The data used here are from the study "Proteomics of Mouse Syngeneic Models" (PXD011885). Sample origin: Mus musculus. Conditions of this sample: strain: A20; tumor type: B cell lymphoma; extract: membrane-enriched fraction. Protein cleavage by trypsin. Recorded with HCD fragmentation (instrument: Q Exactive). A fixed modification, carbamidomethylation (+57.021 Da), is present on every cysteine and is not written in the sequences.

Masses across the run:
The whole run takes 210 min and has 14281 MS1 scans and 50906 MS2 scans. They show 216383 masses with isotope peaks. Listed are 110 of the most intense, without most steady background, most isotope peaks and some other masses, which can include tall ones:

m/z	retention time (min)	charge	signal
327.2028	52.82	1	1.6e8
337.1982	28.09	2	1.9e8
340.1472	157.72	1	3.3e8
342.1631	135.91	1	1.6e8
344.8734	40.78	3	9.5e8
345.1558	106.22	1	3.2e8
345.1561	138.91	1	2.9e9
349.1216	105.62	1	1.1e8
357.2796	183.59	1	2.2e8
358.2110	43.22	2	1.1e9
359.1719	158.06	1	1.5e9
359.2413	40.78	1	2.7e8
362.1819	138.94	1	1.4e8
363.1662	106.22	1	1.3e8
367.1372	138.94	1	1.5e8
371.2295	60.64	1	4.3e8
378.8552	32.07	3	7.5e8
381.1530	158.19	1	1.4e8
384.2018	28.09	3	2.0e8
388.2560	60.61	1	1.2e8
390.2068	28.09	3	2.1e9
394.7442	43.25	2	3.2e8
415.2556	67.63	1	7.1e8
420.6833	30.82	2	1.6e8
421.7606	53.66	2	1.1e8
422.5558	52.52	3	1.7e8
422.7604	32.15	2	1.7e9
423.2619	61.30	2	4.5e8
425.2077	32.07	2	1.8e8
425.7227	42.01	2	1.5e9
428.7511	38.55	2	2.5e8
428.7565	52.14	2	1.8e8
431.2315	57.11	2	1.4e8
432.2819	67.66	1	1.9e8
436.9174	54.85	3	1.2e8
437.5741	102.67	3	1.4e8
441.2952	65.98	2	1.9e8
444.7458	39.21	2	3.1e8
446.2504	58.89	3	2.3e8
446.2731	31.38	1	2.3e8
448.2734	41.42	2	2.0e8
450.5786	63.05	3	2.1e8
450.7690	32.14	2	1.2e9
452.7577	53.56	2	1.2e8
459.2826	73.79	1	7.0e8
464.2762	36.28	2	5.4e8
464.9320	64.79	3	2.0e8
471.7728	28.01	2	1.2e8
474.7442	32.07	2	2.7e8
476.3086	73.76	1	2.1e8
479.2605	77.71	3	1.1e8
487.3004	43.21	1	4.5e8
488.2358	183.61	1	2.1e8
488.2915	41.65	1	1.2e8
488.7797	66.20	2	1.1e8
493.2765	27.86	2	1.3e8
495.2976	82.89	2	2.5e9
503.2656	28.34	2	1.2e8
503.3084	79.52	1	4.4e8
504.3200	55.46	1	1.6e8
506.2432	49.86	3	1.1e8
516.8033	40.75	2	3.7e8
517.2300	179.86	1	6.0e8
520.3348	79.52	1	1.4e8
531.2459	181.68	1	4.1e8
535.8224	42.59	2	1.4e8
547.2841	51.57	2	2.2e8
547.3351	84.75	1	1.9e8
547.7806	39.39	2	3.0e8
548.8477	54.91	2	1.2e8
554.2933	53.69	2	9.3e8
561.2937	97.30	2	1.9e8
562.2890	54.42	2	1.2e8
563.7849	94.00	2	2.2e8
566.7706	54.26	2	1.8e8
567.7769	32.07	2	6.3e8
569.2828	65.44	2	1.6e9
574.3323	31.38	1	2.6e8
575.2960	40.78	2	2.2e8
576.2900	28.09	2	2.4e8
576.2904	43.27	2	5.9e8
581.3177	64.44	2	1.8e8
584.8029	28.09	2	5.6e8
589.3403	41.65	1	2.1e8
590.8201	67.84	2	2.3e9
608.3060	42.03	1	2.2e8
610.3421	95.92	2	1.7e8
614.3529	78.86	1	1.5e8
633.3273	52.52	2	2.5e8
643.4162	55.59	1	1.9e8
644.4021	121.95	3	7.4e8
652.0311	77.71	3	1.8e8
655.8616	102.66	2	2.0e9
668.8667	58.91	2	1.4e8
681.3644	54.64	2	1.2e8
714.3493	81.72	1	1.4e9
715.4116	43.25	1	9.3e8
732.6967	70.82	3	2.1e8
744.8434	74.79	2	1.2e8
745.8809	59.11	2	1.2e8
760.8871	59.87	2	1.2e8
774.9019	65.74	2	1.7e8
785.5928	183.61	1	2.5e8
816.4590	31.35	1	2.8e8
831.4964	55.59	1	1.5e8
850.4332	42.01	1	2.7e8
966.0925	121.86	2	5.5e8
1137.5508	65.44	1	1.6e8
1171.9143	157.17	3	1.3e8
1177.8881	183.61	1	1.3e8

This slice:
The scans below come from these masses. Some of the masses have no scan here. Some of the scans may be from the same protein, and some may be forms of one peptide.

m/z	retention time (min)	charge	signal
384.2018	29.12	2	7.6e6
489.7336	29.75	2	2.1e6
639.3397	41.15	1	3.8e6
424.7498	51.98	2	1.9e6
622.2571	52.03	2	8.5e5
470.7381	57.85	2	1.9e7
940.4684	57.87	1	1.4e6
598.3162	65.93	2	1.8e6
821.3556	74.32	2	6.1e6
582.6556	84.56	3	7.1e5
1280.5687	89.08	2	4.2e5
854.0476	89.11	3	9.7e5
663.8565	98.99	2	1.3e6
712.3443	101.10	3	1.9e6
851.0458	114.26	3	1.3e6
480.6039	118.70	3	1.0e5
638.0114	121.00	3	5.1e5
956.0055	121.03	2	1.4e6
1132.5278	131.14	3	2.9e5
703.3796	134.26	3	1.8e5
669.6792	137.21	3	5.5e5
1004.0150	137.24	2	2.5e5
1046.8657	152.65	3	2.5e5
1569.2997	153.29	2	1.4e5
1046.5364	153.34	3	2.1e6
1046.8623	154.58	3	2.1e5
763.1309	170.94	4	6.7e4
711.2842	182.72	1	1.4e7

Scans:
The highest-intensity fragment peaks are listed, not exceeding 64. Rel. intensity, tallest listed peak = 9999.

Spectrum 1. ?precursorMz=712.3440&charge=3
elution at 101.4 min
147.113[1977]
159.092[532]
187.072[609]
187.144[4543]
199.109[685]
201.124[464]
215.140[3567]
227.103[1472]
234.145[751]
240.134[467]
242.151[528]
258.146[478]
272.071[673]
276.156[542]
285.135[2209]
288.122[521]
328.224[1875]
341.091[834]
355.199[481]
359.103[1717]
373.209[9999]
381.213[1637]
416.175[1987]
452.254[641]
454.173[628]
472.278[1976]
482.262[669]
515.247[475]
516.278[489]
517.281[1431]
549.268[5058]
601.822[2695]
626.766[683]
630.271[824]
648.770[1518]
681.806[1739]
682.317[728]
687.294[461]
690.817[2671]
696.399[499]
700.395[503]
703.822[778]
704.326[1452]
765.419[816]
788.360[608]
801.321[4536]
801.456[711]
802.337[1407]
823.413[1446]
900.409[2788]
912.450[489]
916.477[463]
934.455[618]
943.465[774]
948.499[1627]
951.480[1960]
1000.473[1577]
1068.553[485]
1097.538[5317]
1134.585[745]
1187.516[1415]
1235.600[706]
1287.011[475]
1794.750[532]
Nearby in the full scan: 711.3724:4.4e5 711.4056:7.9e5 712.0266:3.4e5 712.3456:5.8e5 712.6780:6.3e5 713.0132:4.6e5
Top hit: FHMVDGNVTGEFTDLVPEK
Est. probability: 99%
Protein: Activator of 90 kDa heat shock protein ATPase homolog 1 (Ahsa1, Q8BK64)
Annotated peaks: 147.113 is y1, 258.146 is y2-H2O, 276.156 is y2, 285.135 is b2, 288.122 is int(TGE), 355.199 is y3-H2O, 373.209 is y3, 416.175 is b3, 472.278 is y4, 515.247 is b4, 630.271 is b5, 687.294 is b6, 700.395 is y6, 900.409 is b8, 948.499 is y8, 1187.516 is b11

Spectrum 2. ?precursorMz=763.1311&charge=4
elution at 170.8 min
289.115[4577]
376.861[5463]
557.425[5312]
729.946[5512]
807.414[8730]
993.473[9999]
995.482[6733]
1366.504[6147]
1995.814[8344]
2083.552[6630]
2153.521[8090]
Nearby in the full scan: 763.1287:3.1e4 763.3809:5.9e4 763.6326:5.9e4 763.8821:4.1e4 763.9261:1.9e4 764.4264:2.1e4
Top hit: SSNLLAVETASLEEQLQGWGEVMLMADK
Est. probability: 60%
Protein: ADP-ribosylation factor-like protein 6-interacting protein 1 (Arl6ip1, Q9JKW0), if the peptide is right
Annotated peaks: 289.115 is b3, 807.414 is y7, 993.473 is y9

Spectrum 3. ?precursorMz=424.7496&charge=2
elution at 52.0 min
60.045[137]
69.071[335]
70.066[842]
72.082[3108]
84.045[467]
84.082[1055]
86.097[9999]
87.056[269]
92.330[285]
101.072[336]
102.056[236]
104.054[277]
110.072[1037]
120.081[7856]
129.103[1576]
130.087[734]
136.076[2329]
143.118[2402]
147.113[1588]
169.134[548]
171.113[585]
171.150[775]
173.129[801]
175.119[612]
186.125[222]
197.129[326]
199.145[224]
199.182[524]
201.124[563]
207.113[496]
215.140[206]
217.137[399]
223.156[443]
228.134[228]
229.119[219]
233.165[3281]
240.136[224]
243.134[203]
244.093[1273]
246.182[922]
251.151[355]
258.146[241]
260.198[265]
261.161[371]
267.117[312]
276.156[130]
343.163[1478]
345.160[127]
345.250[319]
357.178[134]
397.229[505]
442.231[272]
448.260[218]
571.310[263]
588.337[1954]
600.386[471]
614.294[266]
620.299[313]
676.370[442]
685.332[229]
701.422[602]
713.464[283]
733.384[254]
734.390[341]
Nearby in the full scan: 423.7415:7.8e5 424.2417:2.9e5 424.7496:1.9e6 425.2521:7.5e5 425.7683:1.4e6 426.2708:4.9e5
Top hit: FINEVVK
Est. probability: 95%
Protein: 4-trimethylaminobutyraldehyde dehydrogenase (Aldh9a1, Q9JLJ2)
Annotated peaks: 72.082 is immonium V, 84.045 is immonium E-H2O, 84.082 is immonium K-NH3, 86.097 is immonium L/I, 87.056 is immonium N, 102.056 is immonium E, 120.081 is immonium F, 129.103 is y1-H2O, 130.087 is y1-NH3, 147.113 is y1, 171.150 is int(VV-CO), 199.145 is int(VV), 201.124 is int(EV-CO), 228.134 is int(IN), 229.119 is int(EV), 233.165 is a2, 244.093 is int(NE), 246.182 is y2, 261.161 is b2, 343.163 is int(NEV), 345.250 is y3, 357.178 is int(INE), 442.231 is int(NEVV), 571.310 is y5-NH3, 588.337 is y5, 701.422 is y6

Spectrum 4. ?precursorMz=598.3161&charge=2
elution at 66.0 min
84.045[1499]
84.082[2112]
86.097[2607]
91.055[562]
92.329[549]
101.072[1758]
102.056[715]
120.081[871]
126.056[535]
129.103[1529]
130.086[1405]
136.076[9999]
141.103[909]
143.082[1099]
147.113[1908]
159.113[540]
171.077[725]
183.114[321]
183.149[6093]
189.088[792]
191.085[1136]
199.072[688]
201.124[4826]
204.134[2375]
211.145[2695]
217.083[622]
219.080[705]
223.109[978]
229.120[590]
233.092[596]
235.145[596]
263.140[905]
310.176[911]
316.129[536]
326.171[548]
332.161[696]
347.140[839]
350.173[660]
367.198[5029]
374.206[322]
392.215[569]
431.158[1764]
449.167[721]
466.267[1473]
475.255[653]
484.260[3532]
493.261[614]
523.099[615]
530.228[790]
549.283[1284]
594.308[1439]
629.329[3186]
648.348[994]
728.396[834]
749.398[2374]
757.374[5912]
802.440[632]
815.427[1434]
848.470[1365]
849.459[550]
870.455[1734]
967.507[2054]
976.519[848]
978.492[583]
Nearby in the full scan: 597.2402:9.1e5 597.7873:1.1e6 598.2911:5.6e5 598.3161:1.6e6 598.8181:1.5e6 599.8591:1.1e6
Top hit: DLPIYTTSASK
Est. probability: 99%
Protein: Palmitoyltransferase ZDHHC20 (Zdhhc20, Q5Y5T1)
Annotated peaks: 84.082 is immonium K-NH3, 86.097 is immonium L/I, 129.103 is y1-H2O, 130.086 is y1-NH3, 136.076 is immonium Y, 147.113 is y1, 201.124 is a2, 229.120 is b2, 326.171 is b3, 374.206 is y4-H2O, 392.215 is y4, 475.255 is y5-H2O, 484.260 is y9 2+, 493.261 is y5, 594.308 is y6, 757.374 is y7, 870.455 is y8, 967.507 is y9

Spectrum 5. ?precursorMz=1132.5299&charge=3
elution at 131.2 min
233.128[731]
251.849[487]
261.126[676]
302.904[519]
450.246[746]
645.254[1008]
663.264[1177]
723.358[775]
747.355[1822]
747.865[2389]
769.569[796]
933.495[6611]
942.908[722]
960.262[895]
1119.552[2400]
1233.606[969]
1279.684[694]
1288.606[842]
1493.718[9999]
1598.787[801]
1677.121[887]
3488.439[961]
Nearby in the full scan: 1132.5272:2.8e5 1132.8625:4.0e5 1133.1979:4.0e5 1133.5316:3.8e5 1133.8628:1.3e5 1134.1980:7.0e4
Top hit: DTMSDLPEIQNGASNSEIPYNGEPLSWFQR
Est. probability: 60%
Protein: DNA (cytosine-5)-methyltransferase 1 (Dnmt1, P13864), if the peptide is right
Annotated peaks: 450.246 is y3, 645.254 is b6-H2O, 663.264 is b6, 723.358 is y5, 747.355 is y12 2+, 933.495 is y7, 1119.552 is y9, 1233.606 is y10, 1493.718 is y12

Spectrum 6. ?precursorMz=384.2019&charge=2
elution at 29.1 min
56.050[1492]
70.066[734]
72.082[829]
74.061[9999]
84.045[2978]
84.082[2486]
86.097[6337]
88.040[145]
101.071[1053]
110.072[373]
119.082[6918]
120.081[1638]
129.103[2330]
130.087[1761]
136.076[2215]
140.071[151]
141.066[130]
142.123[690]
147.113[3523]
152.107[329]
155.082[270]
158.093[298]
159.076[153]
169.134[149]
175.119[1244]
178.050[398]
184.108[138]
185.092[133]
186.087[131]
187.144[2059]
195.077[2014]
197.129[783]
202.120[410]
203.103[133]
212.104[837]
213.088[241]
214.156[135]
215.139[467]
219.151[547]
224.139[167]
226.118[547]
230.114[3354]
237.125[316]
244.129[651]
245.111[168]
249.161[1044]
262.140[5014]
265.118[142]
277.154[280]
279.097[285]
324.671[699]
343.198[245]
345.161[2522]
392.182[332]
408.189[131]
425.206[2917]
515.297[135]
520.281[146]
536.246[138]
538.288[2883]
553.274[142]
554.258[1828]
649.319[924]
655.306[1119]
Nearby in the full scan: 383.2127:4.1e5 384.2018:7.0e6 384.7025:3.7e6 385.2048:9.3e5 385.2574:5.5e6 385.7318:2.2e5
Top hit: SAAIYDK
Est. probability: 35%
Also possible: SAAIDYK (35%)
Two adjacent residues could be the other way round.
Annotated peaks under the best match: 84.082 is immonium K-NH3, 86.097 is immonium L/I, 88.040 is immonium D, 129.103 is y1-H2O, 130.087 is y1-NH3, 136.076 is immonium Y, 141.066 is b2-H2O, 147.113 is y1, 159.076 is b2, 202.120 is a3, 212.104 is b3-H2O, 230.114 is b3, 244.129 is y2-H2O, 245.111 is y2-NH3, 262.140 is y2, 343.198 is b4, 392.182 is int(IYD), 425.206 is y3, 520.281 is y4-H2O, 538.288 is y4

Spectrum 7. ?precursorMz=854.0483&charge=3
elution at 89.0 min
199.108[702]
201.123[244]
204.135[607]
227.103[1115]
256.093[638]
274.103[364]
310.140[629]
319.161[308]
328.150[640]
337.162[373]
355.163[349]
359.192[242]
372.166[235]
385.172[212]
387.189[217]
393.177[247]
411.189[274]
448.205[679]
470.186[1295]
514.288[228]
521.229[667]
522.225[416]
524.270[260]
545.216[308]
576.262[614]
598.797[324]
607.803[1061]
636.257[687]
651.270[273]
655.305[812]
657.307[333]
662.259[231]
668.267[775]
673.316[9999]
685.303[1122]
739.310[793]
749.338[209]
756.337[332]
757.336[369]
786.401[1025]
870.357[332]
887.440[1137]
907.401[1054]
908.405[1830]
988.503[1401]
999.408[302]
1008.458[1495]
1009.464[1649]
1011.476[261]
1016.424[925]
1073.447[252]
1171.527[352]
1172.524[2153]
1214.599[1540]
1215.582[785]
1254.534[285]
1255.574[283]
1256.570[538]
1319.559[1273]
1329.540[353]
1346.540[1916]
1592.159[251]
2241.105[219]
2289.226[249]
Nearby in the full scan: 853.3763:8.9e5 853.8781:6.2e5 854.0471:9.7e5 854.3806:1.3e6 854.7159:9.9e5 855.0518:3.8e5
Top hit: APSENWAMEGGTDPETTLPGAEDGK
Est. probability: 99%
Protein: DNA (cytosine-5)-methyltransferase 1 (Dnmt1, P13864)
Annotated peaks: 199.108 is int(PE-CO), 204.135 is y2, 227.103 is int(PE), 319.161 is y3, 328.150 is y7-H2O 2+, 337.162 is y7 2+, 355.163 is int(PGAE), 372.166 is int(NWA), 385.172 is b4, 448.205 is y4, 470.186 is int(PGAED), 576.262 is y6, 598.797 is y12-H2O 2+, 607.803 is y12 2+, 655.305 is y7-H2O, 668.267 is b6-NH3, 673.316 is y7, 685.303 is b6, 739.310 is b7-NH3, 756.337 is b7, 786.401 is y8, 870.357 is b8-NH3, 887.440 is y9, 988.503 is y10, 1016.424 is b9, 1073.447 is b10, 1214.599 is y12, 1346.540 is b13
Probable co-eluting peptide: GTDIM[Oxidation]YTGTLDCWR/2 at m/z 852.88, with 274.103 is b3, 387.189 is b4, 521.229 is y3, 636.257 is y4, 749.338 is y5, 1008.458 is y8, 1171.527 is y9

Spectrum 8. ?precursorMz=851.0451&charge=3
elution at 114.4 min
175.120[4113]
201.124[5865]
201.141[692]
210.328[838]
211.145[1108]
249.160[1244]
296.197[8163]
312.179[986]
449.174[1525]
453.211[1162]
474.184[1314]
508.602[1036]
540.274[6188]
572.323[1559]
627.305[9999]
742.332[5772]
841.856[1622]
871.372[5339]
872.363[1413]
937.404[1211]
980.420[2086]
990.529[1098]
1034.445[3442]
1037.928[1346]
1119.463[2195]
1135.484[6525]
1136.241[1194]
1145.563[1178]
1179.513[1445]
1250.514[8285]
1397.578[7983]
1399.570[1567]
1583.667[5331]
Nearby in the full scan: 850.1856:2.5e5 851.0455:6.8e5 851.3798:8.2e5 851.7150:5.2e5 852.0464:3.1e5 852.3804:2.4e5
Top hit: LSIYDSTSTWFDTYEDSPMHR
Est. probability: 99%
Protein: DNA (cytosine-5)-methyltransferase 1 (Dnmt1, P13864)
Annotated peaks: 175.120 is y1, 201.124 is b2, 296.197 is b3-H2O, 312.179 is y2, 540.274 is y4, 627.305 is y5, 742.332 is y6, 871.372 is y7, 980.420 is y16 2+, 1034.445 is y8, 1037.928 is y17 2+, 1119.463 is y18 2+, 1135.484 is y9, 1250.514 is y10, 1397.578 is y11, 1583.667 is y12

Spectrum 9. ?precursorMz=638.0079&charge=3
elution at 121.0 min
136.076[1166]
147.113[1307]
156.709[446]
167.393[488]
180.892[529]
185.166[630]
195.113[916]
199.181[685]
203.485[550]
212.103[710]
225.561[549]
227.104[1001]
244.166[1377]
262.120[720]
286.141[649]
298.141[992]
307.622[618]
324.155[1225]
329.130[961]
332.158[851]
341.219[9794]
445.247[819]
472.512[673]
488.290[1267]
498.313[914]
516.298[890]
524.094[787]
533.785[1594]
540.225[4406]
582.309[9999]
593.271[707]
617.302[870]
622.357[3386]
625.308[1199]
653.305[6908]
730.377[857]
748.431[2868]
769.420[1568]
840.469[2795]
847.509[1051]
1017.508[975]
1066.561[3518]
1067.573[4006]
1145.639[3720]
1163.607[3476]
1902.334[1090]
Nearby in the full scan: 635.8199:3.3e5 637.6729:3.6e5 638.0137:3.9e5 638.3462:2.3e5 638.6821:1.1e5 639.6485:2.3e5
Top hit: LGDSVYLPPEAFTFNIK with an M+1 precursor
Est. probability: 90%
Protein: DNA (cytosine-5)-methyltransferase 1 (Dnmt1, P13864)
Annotated peaks: 136.076 is immonium Y, 147.113 is y1, 286.141 is b3, 298.141 is int(PEA), 324.155 is int(PPE), 533.785 is y9 2+, 582.309 is y10 2+, 617.302 is b6-H2O, 622.357 is y5, 730.377 is b7-H2O, 769.420 is y6, 840.469 is y7, 1066.561 is y9, 1067.573 is y9 M+1, 1163.607 is y10

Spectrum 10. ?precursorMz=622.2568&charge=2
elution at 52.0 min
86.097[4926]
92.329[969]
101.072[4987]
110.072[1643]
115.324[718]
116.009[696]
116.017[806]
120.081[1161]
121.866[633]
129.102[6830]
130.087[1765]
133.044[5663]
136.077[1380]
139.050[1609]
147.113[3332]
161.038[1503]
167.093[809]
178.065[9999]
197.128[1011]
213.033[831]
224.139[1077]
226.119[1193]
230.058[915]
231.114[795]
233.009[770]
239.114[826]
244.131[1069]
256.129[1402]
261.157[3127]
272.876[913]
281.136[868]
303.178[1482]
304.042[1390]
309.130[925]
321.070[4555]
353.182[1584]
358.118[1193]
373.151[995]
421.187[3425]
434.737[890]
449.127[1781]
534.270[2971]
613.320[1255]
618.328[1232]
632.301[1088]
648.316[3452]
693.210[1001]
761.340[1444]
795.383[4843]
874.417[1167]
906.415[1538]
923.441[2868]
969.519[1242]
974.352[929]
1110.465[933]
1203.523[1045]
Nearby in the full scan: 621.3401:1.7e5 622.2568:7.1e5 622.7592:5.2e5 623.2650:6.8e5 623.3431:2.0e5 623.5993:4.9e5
Top hit: CCQFNLCNK
Est. probability: 99%
Protein: CD59A glycoprotein (Cd59a, O55186)
Annotated peaks: 86.097 is immonium L/I, 101.072 is immonium Q, 120.081 is immonium F, 129.102 is y1-H2O, 130.087 is y1-NH3, 133.044 is a1, 147.113 is y1, 244.131 is y2-NH3, 261.157 is y2, 321.070 is b2, 421.187 is y3, 449.127 is b3, 534.270 is y4, 648.316 is y5, 693.210 is b5-NH3, 795.383 is y6, 906.415 is y7-NH3, 923.441 is y7

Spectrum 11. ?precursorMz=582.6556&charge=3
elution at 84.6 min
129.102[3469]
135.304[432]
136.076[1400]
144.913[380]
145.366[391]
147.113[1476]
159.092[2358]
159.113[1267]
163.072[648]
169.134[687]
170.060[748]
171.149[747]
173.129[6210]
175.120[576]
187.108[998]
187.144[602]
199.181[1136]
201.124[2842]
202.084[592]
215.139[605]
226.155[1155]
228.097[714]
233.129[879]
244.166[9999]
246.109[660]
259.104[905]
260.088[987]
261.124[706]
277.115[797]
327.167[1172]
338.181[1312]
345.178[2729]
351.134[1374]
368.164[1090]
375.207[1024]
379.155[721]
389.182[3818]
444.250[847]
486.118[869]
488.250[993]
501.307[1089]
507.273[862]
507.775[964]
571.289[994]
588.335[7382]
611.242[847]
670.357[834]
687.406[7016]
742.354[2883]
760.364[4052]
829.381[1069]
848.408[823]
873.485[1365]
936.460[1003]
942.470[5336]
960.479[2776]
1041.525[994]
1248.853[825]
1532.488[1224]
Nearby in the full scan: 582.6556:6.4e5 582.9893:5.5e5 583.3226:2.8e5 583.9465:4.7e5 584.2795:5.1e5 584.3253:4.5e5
Top hit: LSHYTSALSVVSSAVPK
Est. probability: 99%
Protein: GPI inositol-deacylase (Pgap1, Q3UUQ7)
Annotated peaks: 129.102 is y1-H2O, 136.076 is immonium Y, 147.113 is y1, 159.113 is int(SV-CO), 173.129 is a2, 187.108 is int(SV), 201.124 is b2, 226.155 is y2-H2O, 228.097 is int(SSA-H2O), 244.166 is y2, 246.109 is int(SSA), 338.181 is b3, 345.178 is int(VSSA), 501.307 is y5, 588.335 is y6, 687.406 is y7, 742.354 is b7-H2O, 760.364 is b7, 942.470 is b9-H2O, 960.479 is b9

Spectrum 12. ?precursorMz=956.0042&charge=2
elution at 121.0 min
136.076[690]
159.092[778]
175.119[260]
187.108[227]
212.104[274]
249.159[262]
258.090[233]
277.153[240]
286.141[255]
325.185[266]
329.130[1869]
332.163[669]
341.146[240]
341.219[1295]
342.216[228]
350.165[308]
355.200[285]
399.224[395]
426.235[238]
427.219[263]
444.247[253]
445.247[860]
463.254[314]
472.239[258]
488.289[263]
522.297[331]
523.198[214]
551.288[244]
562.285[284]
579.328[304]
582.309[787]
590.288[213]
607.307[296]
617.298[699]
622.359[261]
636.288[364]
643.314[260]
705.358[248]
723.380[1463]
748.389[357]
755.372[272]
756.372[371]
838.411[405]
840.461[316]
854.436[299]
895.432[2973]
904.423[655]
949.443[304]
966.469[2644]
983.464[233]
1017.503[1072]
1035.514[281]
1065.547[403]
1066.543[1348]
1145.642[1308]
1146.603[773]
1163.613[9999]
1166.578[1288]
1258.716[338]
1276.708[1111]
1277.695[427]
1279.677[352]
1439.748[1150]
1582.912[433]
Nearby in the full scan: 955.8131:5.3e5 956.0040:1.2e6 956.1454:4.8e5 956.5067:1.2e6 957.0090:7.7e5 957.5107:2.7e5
Top hit: LGDSVYLPPEAFTFNIK
Est. probability: 90%
Protein: DNA (cytosine-5)-methyltransferase 1 (Dnmt1, P13864)
Annotated peaks: 136.076 is immonium Y, 286.141 is b3, 444.247 is a5, 463.254 is int(SVYL), 472.239 is b5, 582.309 is y10 2+, 617.298 is b6-H2O, 622.359 is y5, 643.314 is int(PPEAFT), 748.389 is b7, 840.461 is y7, 1066.543 is y9, 1146.603 is y10-NH3, 1163.613 is y10, 1276.708 is y11, 1439.748 is y12
Probable co-eluting peptide: CPAPNLLGGPSVFIFPPK/2 at m/z 956.02, with 258.090 is b2, 329.130 is b3, 341.219 is y3, 488.289 is y4, 1145.642 is y11, 1258.716 is y12, 1582.912 is y15

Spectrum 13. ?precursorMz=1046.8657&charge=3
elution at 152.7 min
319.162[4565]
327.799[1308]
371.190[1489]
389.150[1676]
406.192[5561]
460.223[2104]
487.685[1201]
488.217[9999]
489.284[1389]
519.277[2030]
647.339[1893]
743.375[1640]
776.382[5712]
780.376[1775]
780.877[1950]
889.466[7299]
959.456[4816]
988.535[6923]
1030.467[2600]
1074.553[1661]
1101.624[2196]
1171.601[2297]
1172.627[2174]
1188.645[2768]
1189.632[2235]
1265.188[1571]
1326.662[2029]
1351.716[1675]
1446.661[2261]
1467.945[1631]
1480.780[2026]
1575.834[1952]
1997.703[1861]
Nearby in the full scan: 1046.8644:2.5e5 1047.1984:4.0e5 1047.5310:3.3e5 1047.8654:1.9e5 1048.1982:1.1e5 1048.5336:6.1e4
Top hit: VGEMAPPNAYTVTDLVEYSIVIEQLSN[Deamidated]GK
Est. probability: 95%
Protein: a variant or close relative of Dolichyl-diphosphooligosaccharide--protein glycosyltransferase 48 kDa subunit (Ddost, O54734)
Annotated peaks: 319.162 is y3, 389.150 is int(GEMA), 406.192 is y4, 460.223 is a5, 488.217 is b5, 519.277 is y5, 647.339 is y6, 776.382 is y7, 889.466 is y8, 988.535 is y9, 1030.467 is b10, 1101.624 is y10, 1188.645 is y11, 1351.716 is y12, 1446.661 is b14

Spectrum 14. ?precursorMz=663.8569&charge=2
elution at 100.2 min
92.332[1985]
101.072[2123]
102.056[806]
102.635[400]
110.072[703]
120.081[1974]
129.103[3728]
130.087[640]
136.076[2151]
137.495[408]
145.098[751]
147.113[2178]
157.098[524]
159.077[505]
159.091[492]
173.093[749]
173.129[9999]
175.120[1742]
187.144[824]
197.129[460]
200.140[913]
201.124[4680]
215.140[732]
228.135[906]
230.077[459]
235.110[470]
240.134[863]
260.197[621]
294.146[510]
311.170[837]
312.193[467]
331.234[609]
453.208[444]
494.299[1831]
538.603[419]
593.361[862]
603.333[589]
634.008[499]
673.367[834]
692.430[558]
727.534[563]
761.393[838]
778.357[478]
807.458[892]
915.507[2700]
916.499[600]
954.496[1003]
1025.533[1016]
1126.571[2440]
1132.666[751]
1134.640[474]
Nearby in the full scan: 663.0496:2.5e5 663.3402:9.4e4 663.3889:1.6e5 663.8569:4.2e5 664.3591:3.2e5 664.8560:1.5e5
Top hit: TVTAM[Oxidation]DVVYALK
Est. probability: 99%
Protein: Histone H4 (H4c1, P62806)
Annotated peaks: 129.103 is y1-H2O, 130.087 is y1-NH3, 136.076 is immonium Y, 145.098 is int(TA-CO), 147.113 is y1, 173.093 is int(TA), 173.129 is a2, 201.124 is b2, 235.110 is int(YA), 260.197 is y2, 331.234 is y3, 494.299 is y4, 593.361 is y5, 692.430 is y6, 807.458 is y7, 954.496 is y8, 1025.533 is y9, 1126.571 is y10

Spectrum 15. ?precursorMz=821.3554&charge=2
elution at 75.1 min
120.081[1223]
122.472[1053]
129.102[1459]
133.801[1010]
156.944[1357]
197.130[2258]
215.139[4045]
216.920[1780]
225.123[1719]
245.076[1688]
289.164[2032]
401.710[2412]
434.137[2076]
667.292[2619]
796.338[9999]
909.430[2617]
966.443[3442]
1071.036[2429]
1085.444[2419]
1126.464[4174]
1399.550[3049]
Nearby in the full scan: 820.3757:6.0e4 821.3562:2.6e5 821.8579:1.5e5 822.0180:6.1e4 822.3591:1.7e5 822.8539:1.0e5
Top hit: ELGSECGIEFDEEK
Est. probability: 90%
Protein: Dolichyl-diphosphooligosaccharide--protein glycosyltransferase 48 kDa subunit (Ddost, O54734)
Annotated peaks: 120.081 is immonium F, 129.102 is y1-H2O, 215.139 is a2, 225.123 is b2-H2O, 245.076 is int(DE), 434.137 is int(GSEC), 667.292 is y5, 796.338 is y6, 909.430 is y7, 966.443 is y8, 1126.464 is y9, 1399.550 is y12

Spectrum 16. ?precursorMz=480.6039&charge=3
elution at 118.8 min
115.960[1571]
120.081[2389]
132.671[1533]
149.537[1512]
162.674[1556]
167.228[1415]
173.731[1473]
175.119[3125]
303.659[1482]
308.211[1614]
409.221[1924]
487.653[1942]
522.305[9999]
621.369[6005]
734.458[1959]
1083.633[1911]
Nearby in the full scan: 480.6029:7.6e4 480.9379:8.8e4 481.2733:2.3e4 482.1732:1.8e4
Top hit: IFSSAEALVLSFR
Est. probability: 90%
Protein: Ubiquitin-protein ligase E3A (Ube3a, O08759)
Annotated peaks: 120.081 is immonium F, 175.119 is y1, 409.221 is y3, 522.305 is y4, 621.369 is y5, 734.458 is y6

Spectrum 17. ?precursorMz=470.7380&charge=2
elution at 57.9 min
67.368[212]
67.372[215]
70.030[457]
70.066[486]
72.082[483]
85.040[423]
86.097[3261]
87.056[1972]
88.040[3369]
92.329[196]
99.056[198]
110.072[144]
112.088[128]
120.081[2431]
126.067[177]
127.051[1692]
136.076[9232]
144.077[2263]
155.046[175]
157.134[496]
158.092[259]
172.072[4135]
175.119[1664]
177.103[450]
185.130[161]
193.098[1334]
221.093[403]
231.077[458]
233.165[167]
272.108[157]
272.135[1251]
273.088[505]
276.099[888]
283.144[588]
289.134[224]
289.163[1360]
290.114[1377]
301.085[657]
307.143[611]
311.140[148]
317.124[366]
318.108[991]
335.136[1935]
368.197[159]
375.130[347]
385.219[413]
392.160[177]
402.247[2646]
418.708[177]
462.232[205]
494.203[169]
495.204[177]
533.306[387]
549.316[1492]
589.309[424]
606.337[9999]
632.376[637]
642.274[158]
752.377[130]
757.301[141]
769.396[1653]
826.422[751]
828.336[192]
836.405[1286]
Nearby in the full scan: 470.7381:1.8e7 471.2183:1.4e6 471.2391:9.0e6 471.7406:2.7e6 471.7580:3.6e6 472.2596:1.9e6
Top hit: NGYGFINR
Est. probability: 99%
Protein: Y-box-binding protein 1 (Ybx1, P62960) (or a close relative)
Annotated peaks: 86.097 is immonium L/I, 87.056 is a1, 112.088 is immonium R-NH3, 120.081 is immonium F, 136.076 is immonium Y, 144.077 is a2, 155.046 is b2-NH3, 158.092 is y1-NH3, 172.072 is b2, 175.119 is y1, 193.098 is int(GY-CO), 221.093 is int(GY), 272.135 is y2-NH3, 289.163 is y2, 307.143 is a3, 317.124 is b3-H2O, 318.108 is b3-NH3, 335.136 is b3, 375.130 is b4-NH3, 385.219 is y3-NH3, 392.160 is b4, 402.247 is y3, 549.316 is y4, 589.309 is y5-NH3, 606.337 is y5, 752.377 is y6-NH3, 769.396 is y6, 826.422 is y7

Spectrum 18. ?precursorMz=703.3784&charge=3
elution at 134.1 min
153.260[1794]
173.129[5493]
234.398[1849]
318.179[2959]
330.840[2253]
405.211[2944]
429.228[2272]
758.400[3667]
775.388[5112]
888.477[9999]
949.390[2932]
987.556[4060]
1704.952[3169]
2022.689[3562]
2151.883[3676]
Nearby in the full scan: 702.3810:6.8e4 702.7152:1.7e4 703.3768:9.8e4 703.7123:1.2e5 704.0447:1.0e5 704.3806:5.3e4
Top hit: TVTDLVEYSIVIEQLSNGK
Est. probability: 90%
Protein: a variant or close relative of Dolichyl-diphosphooligosaccharide--protein glycosyltransferase 48 kDa subunit (Ddost, O54734)
Annotated peaks: 173.129 is a2, 318.179 is y3, 405.211 is y4, 758.400 is b7, 775.388 is y7, 888.477 is y8, 987.556 is y9

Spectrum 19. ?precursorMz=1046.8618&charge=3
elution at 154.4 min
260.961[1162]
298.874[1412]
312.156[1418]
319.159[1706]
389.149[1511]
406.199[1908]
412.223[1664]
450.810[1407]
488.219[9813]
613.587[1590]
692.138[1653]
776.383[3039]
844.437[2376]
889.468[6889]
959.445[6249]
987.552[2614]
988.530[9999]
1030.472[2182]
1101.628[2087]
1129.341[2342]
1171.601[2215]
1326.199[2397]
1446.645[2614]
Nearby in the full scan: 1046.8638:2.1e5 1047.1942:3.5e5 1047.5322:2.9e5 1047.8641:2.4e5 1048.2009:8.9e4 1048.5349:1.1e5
Same precursor as scan 13, but 2 min later. The peaks in common include that scan's b10, b14, y3, y4, y7, y8, y9 and y10.
Top hit: VGEMAPPNAYTVTDLVEYSIVIEQLSN[Deamidated]GK
Est. probability: 85%
Protein: a variant or close relative of Dolichyl-diphosphooligosaccharide--protein glycosyltransferase 48 kDa subunit (Ddost, O54734)
Annotated peaks: 319.159 is y3, 389.149 is int(GEMA), 406.199 is y4, 488.219 is b5, 776.383 is y7, 889.468 is y8, 988.530 is y9, 1030.472 is b10, 1101.628 is y10, 1171.601 is y11-NH3, 1326.199 is y24 2+, 1446.645 is b14

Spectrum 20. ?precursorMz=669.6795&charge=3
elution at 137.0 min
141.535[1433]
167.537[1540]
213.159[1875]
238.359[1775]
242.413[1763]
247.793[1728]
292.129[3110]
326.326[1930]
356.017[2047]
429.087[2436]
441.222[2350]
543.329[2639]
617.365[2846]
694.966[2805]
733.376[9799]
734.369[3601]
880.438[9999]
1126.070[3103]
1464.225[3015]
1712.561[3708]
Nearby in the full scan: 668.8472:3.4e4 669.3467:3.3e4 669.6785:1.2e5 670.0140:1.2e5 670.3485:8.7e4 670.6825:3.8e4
Top hit: LVYQIFDTFFSEQIEK
Est. probability: 90%
Protein: DNA (cytosine-5)-methyltransferase 1 (Dnmt1, P13864)
Annotated peaks: 213.159 is b2, 617.365 is b5, 733.376 is y6, 880.438 is y7

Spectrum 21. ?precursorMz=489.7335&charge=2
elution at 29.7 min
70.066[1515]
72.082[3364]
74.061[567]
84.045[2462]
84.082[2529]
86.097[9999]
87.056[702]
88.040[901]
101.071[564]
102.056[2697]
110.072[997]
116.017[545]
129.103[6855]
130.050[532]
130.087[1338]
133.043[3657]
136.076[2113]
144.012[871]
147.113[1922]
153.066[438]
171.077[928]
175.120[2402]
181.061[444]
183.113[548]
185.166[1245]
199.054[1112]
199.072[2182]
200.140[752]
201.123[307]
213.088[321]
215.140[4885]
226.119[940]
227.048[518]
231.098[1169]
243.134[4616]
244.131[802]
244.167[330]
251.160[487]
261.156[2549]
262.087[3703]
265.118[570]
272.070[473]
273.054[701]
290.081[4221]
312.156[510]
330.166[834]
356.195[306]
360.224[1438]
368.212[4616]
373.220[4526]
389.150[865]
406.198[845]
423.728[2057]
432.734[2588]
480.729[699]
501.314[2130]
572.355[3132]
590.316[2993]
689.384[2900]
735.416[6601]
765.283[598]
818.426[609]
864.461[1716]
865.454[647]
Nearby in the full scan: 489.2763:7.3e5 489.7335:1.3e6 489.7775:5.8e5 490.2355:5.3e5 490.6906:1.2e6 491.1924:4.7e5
Top hit: CEVTEVNK
Est. probability: 99%
Protein: Activator of 90 kDa heat shock protein ATPase homolog 1 (Ahsa1, Q8BK64)
Annotated peaks: 72.082 is immonium V, 74.061 is immonium T, 84.045 is immonium E-H2O, 84.082 is immonium K-NH3, 87.056 is immonium N, 102.056 is immonium E, 129.103 is y1-H2O, 130.087 is y1-NH3, 133.043 is a1, 147.113 is y1, 244.131 is y2-NH3, 261.156 is y2, 262.087 is a2, 272.070 is b2-H2O, 290.081 is b2, 312.156 is int(EVT-H2O), 330.166 is int(EVT), 360.224 is y3, 389.150 is b3, 480.729 is p-H2O 2+, 590.316 is y5, 689.384 is y6, 818.426 is y7

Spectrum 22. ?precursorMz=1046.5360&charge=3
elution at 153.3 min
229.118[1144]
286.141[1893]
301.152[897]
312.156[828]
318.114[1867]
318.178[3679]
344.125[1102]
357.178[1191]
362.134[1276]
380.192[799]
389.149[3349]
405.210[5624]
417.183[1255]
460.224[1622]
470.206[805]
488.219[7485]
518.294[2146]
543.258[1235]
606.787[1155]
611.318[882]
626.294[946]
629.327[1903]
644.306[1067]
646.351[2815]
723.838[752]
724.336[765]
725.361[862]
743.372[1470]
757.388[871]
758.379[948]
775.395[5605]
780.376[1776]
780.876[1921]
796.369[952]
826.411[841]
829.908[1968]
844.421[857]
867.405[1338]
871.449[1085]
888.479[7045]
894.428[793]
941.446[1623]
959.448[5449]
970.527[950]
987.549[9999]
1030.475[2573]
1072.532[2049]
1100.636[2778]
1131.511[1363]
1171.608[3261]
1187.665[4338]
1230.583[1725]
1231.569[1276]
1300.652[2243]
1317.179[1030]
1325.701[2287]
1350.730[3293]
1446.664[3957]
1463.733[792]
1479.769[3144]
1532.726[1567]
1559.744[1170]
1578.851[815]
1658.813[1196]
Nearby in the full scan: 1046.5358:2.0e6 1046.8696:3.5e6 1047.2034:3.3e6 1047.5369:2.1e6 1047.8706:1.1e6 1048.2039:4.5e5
Against scan 19, the neutral mass is about 0.98 Da lighter. Shared peaks include scan 19's b5, b10 and b14. Shifted by that mass: scan 19's y3 to 318.178, y7 to 775.395, y8 to 888.479, y9 to 987.549, y10 to 1100.636.
Top hit: VGEMAPPNAYTVTDLVEYSIVIEQLSNGK
Est. probability: 99%
Protein: a variant or close relative of Dolichyl-diphosphooligosaccharide--protein glycosyltransferase 48 kDa subunit (Ddost, O54734)
Annotated peaks: 229.118 is int(DL), 286.141 is b3, 301.152 is y3-NH3, 318.114 is int(GEM), 318.178 is y3, 380.192 is int(APPN), 389.149 is int(GEMA), 405.210 is y4, 417.183 is b4, 460.224 is a5, 470.206 is b5-H2O, 488.219 is b5, 518.294 is y5, 543.258 is int(PPNAY), 629.327 is y6-NH3, 644.306 is int(PPNAYT), 646.351 is y6, 757.388 is y7-H2O, 775.395 is y7, 796.369 is b8, 867.405 is b9, 871.449 is y8-NH3, 888.479 is y8, 970.527 is y9-NH3, 987.549 is y9, 1030.475 is b10, 1100.636 is y10, 1131.511 is b11, 1171.608 is y21 2+, 1187.665 is y11, 1230.583 is b12, 1317.179 is y24-NH3 2+, 1325.701 is y24 2+, 1350.730 is y12, 1446.664 is b14, 1479.769 is y13, 1559.744 is b15, 1578.851 is y14, 1658.813 is b16

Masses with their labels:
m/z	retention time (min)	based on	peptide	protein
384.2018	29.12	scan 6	SAAIYDK (only a guess)	-
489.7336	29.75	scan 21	CEVTEVNK	Ahsa1
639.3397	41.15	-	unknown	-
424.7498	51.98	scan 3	FINEVVK	Aldh9a1
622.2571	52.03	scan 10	CCQFNLCNK	Cd59a
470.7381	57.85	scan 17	NGYGFINR	Ybx1 (or a close relative)
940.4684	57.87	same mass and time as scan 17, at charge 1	NGYGFINR	Ybx1 (or a close relative)
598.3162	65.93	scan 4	DLPIYTTSASK	Zdhhc20
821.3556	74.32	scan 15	ELGSECGIEFDEEK	Ddost
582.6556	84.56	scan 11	LSHYTSALSVVSSAVPK	Pgap1
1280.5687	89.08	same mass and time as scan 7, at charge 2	APSENWAMEGGTDPETTLPGAEDGK	Dnmt1
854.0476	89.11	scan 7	APSENWAMEGGTDPETTLPGAEDGK	Dnmt1
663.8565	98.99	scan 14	TVTAM[Oxidation]DVVYALK	H4c1
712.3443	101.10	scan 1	FHMVDGNVTGEFTDLVPEK	Ahsa1
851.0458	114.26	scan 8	LSIYDSTSTWFDTYEDSPMHR	Dnmt1
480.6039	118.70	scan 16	IFSSAEALVLSFR	Ube3a
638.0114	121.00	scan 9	LGDSVYLPPEAFTFNIK with an M+1 precursor	Dnmt1
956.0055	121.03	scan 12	LGDSVYLPPEAFTFNIK	Dnmt1
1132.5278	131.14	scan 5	DTMSDLPEIQNGASNSEIPYNGEPLSWFQR (uncertain)	Dnmt1, if the peptide is right
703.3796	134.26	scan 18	TVTDLVEYSIVIEQLSNGK	a variant or close relative of Ddost
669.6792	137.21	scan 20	LVYQIFDTFFSEQIEK	Dnmt1
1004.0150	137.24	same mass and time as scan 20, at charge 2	LVYQIFDTFFSEQIEK	Dnmt1
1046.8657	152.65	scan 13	VGEMAPPNAYTVTDLVEYSIVIEQLSN[Deamidated]GK	a variant or close relative of Ddost
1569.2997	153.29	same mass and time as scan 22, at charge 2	VGEMAPPNAYTVTDLVEYSIVIEQLSNGK	a variant or close relative of Ddost
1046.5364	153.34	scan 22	VGEMAPPNAYTVTDLVEYSIVIEQLSNGK	a variant or close relative of Ddost
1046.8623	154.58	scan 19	VGEMAPPNAYTVTDLVEYSIVIEQLSN[Deamidated]GK	a variant or close relative of Ddost
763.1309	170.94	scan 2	SSNLLAVETASLEEQLQGWGEVMLMADK (uncertain)	Arl6ip1, if the peptide is right
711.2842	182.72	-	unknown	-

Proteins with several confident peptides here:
- Scans 1 and 21: 2 peptides of Activator of 90 kDa heat shock protein ATPase homolog 1 (Ahsa1, Q8BK64). These scans cover residues 56-63 and 250-268 of its 338 residues.
- Scans 7, 8, 9, 12 and 20: 4 peptides of DNA (cytosine-5)-methyltransferase 1 (Dnmt1, P13864). These scans cover residues 392-412, 626-641, 841-865 and 939-955 of its 1620 residues. Scan 5 may belong here too.
- Scans 13, 15, 18, 19 and 22: 3 peptides of Dolichyl-diphosphooligosaccharide--protein glycosyltransferase 48 kDa subunit (Ddost, O54734) or of its close relatives.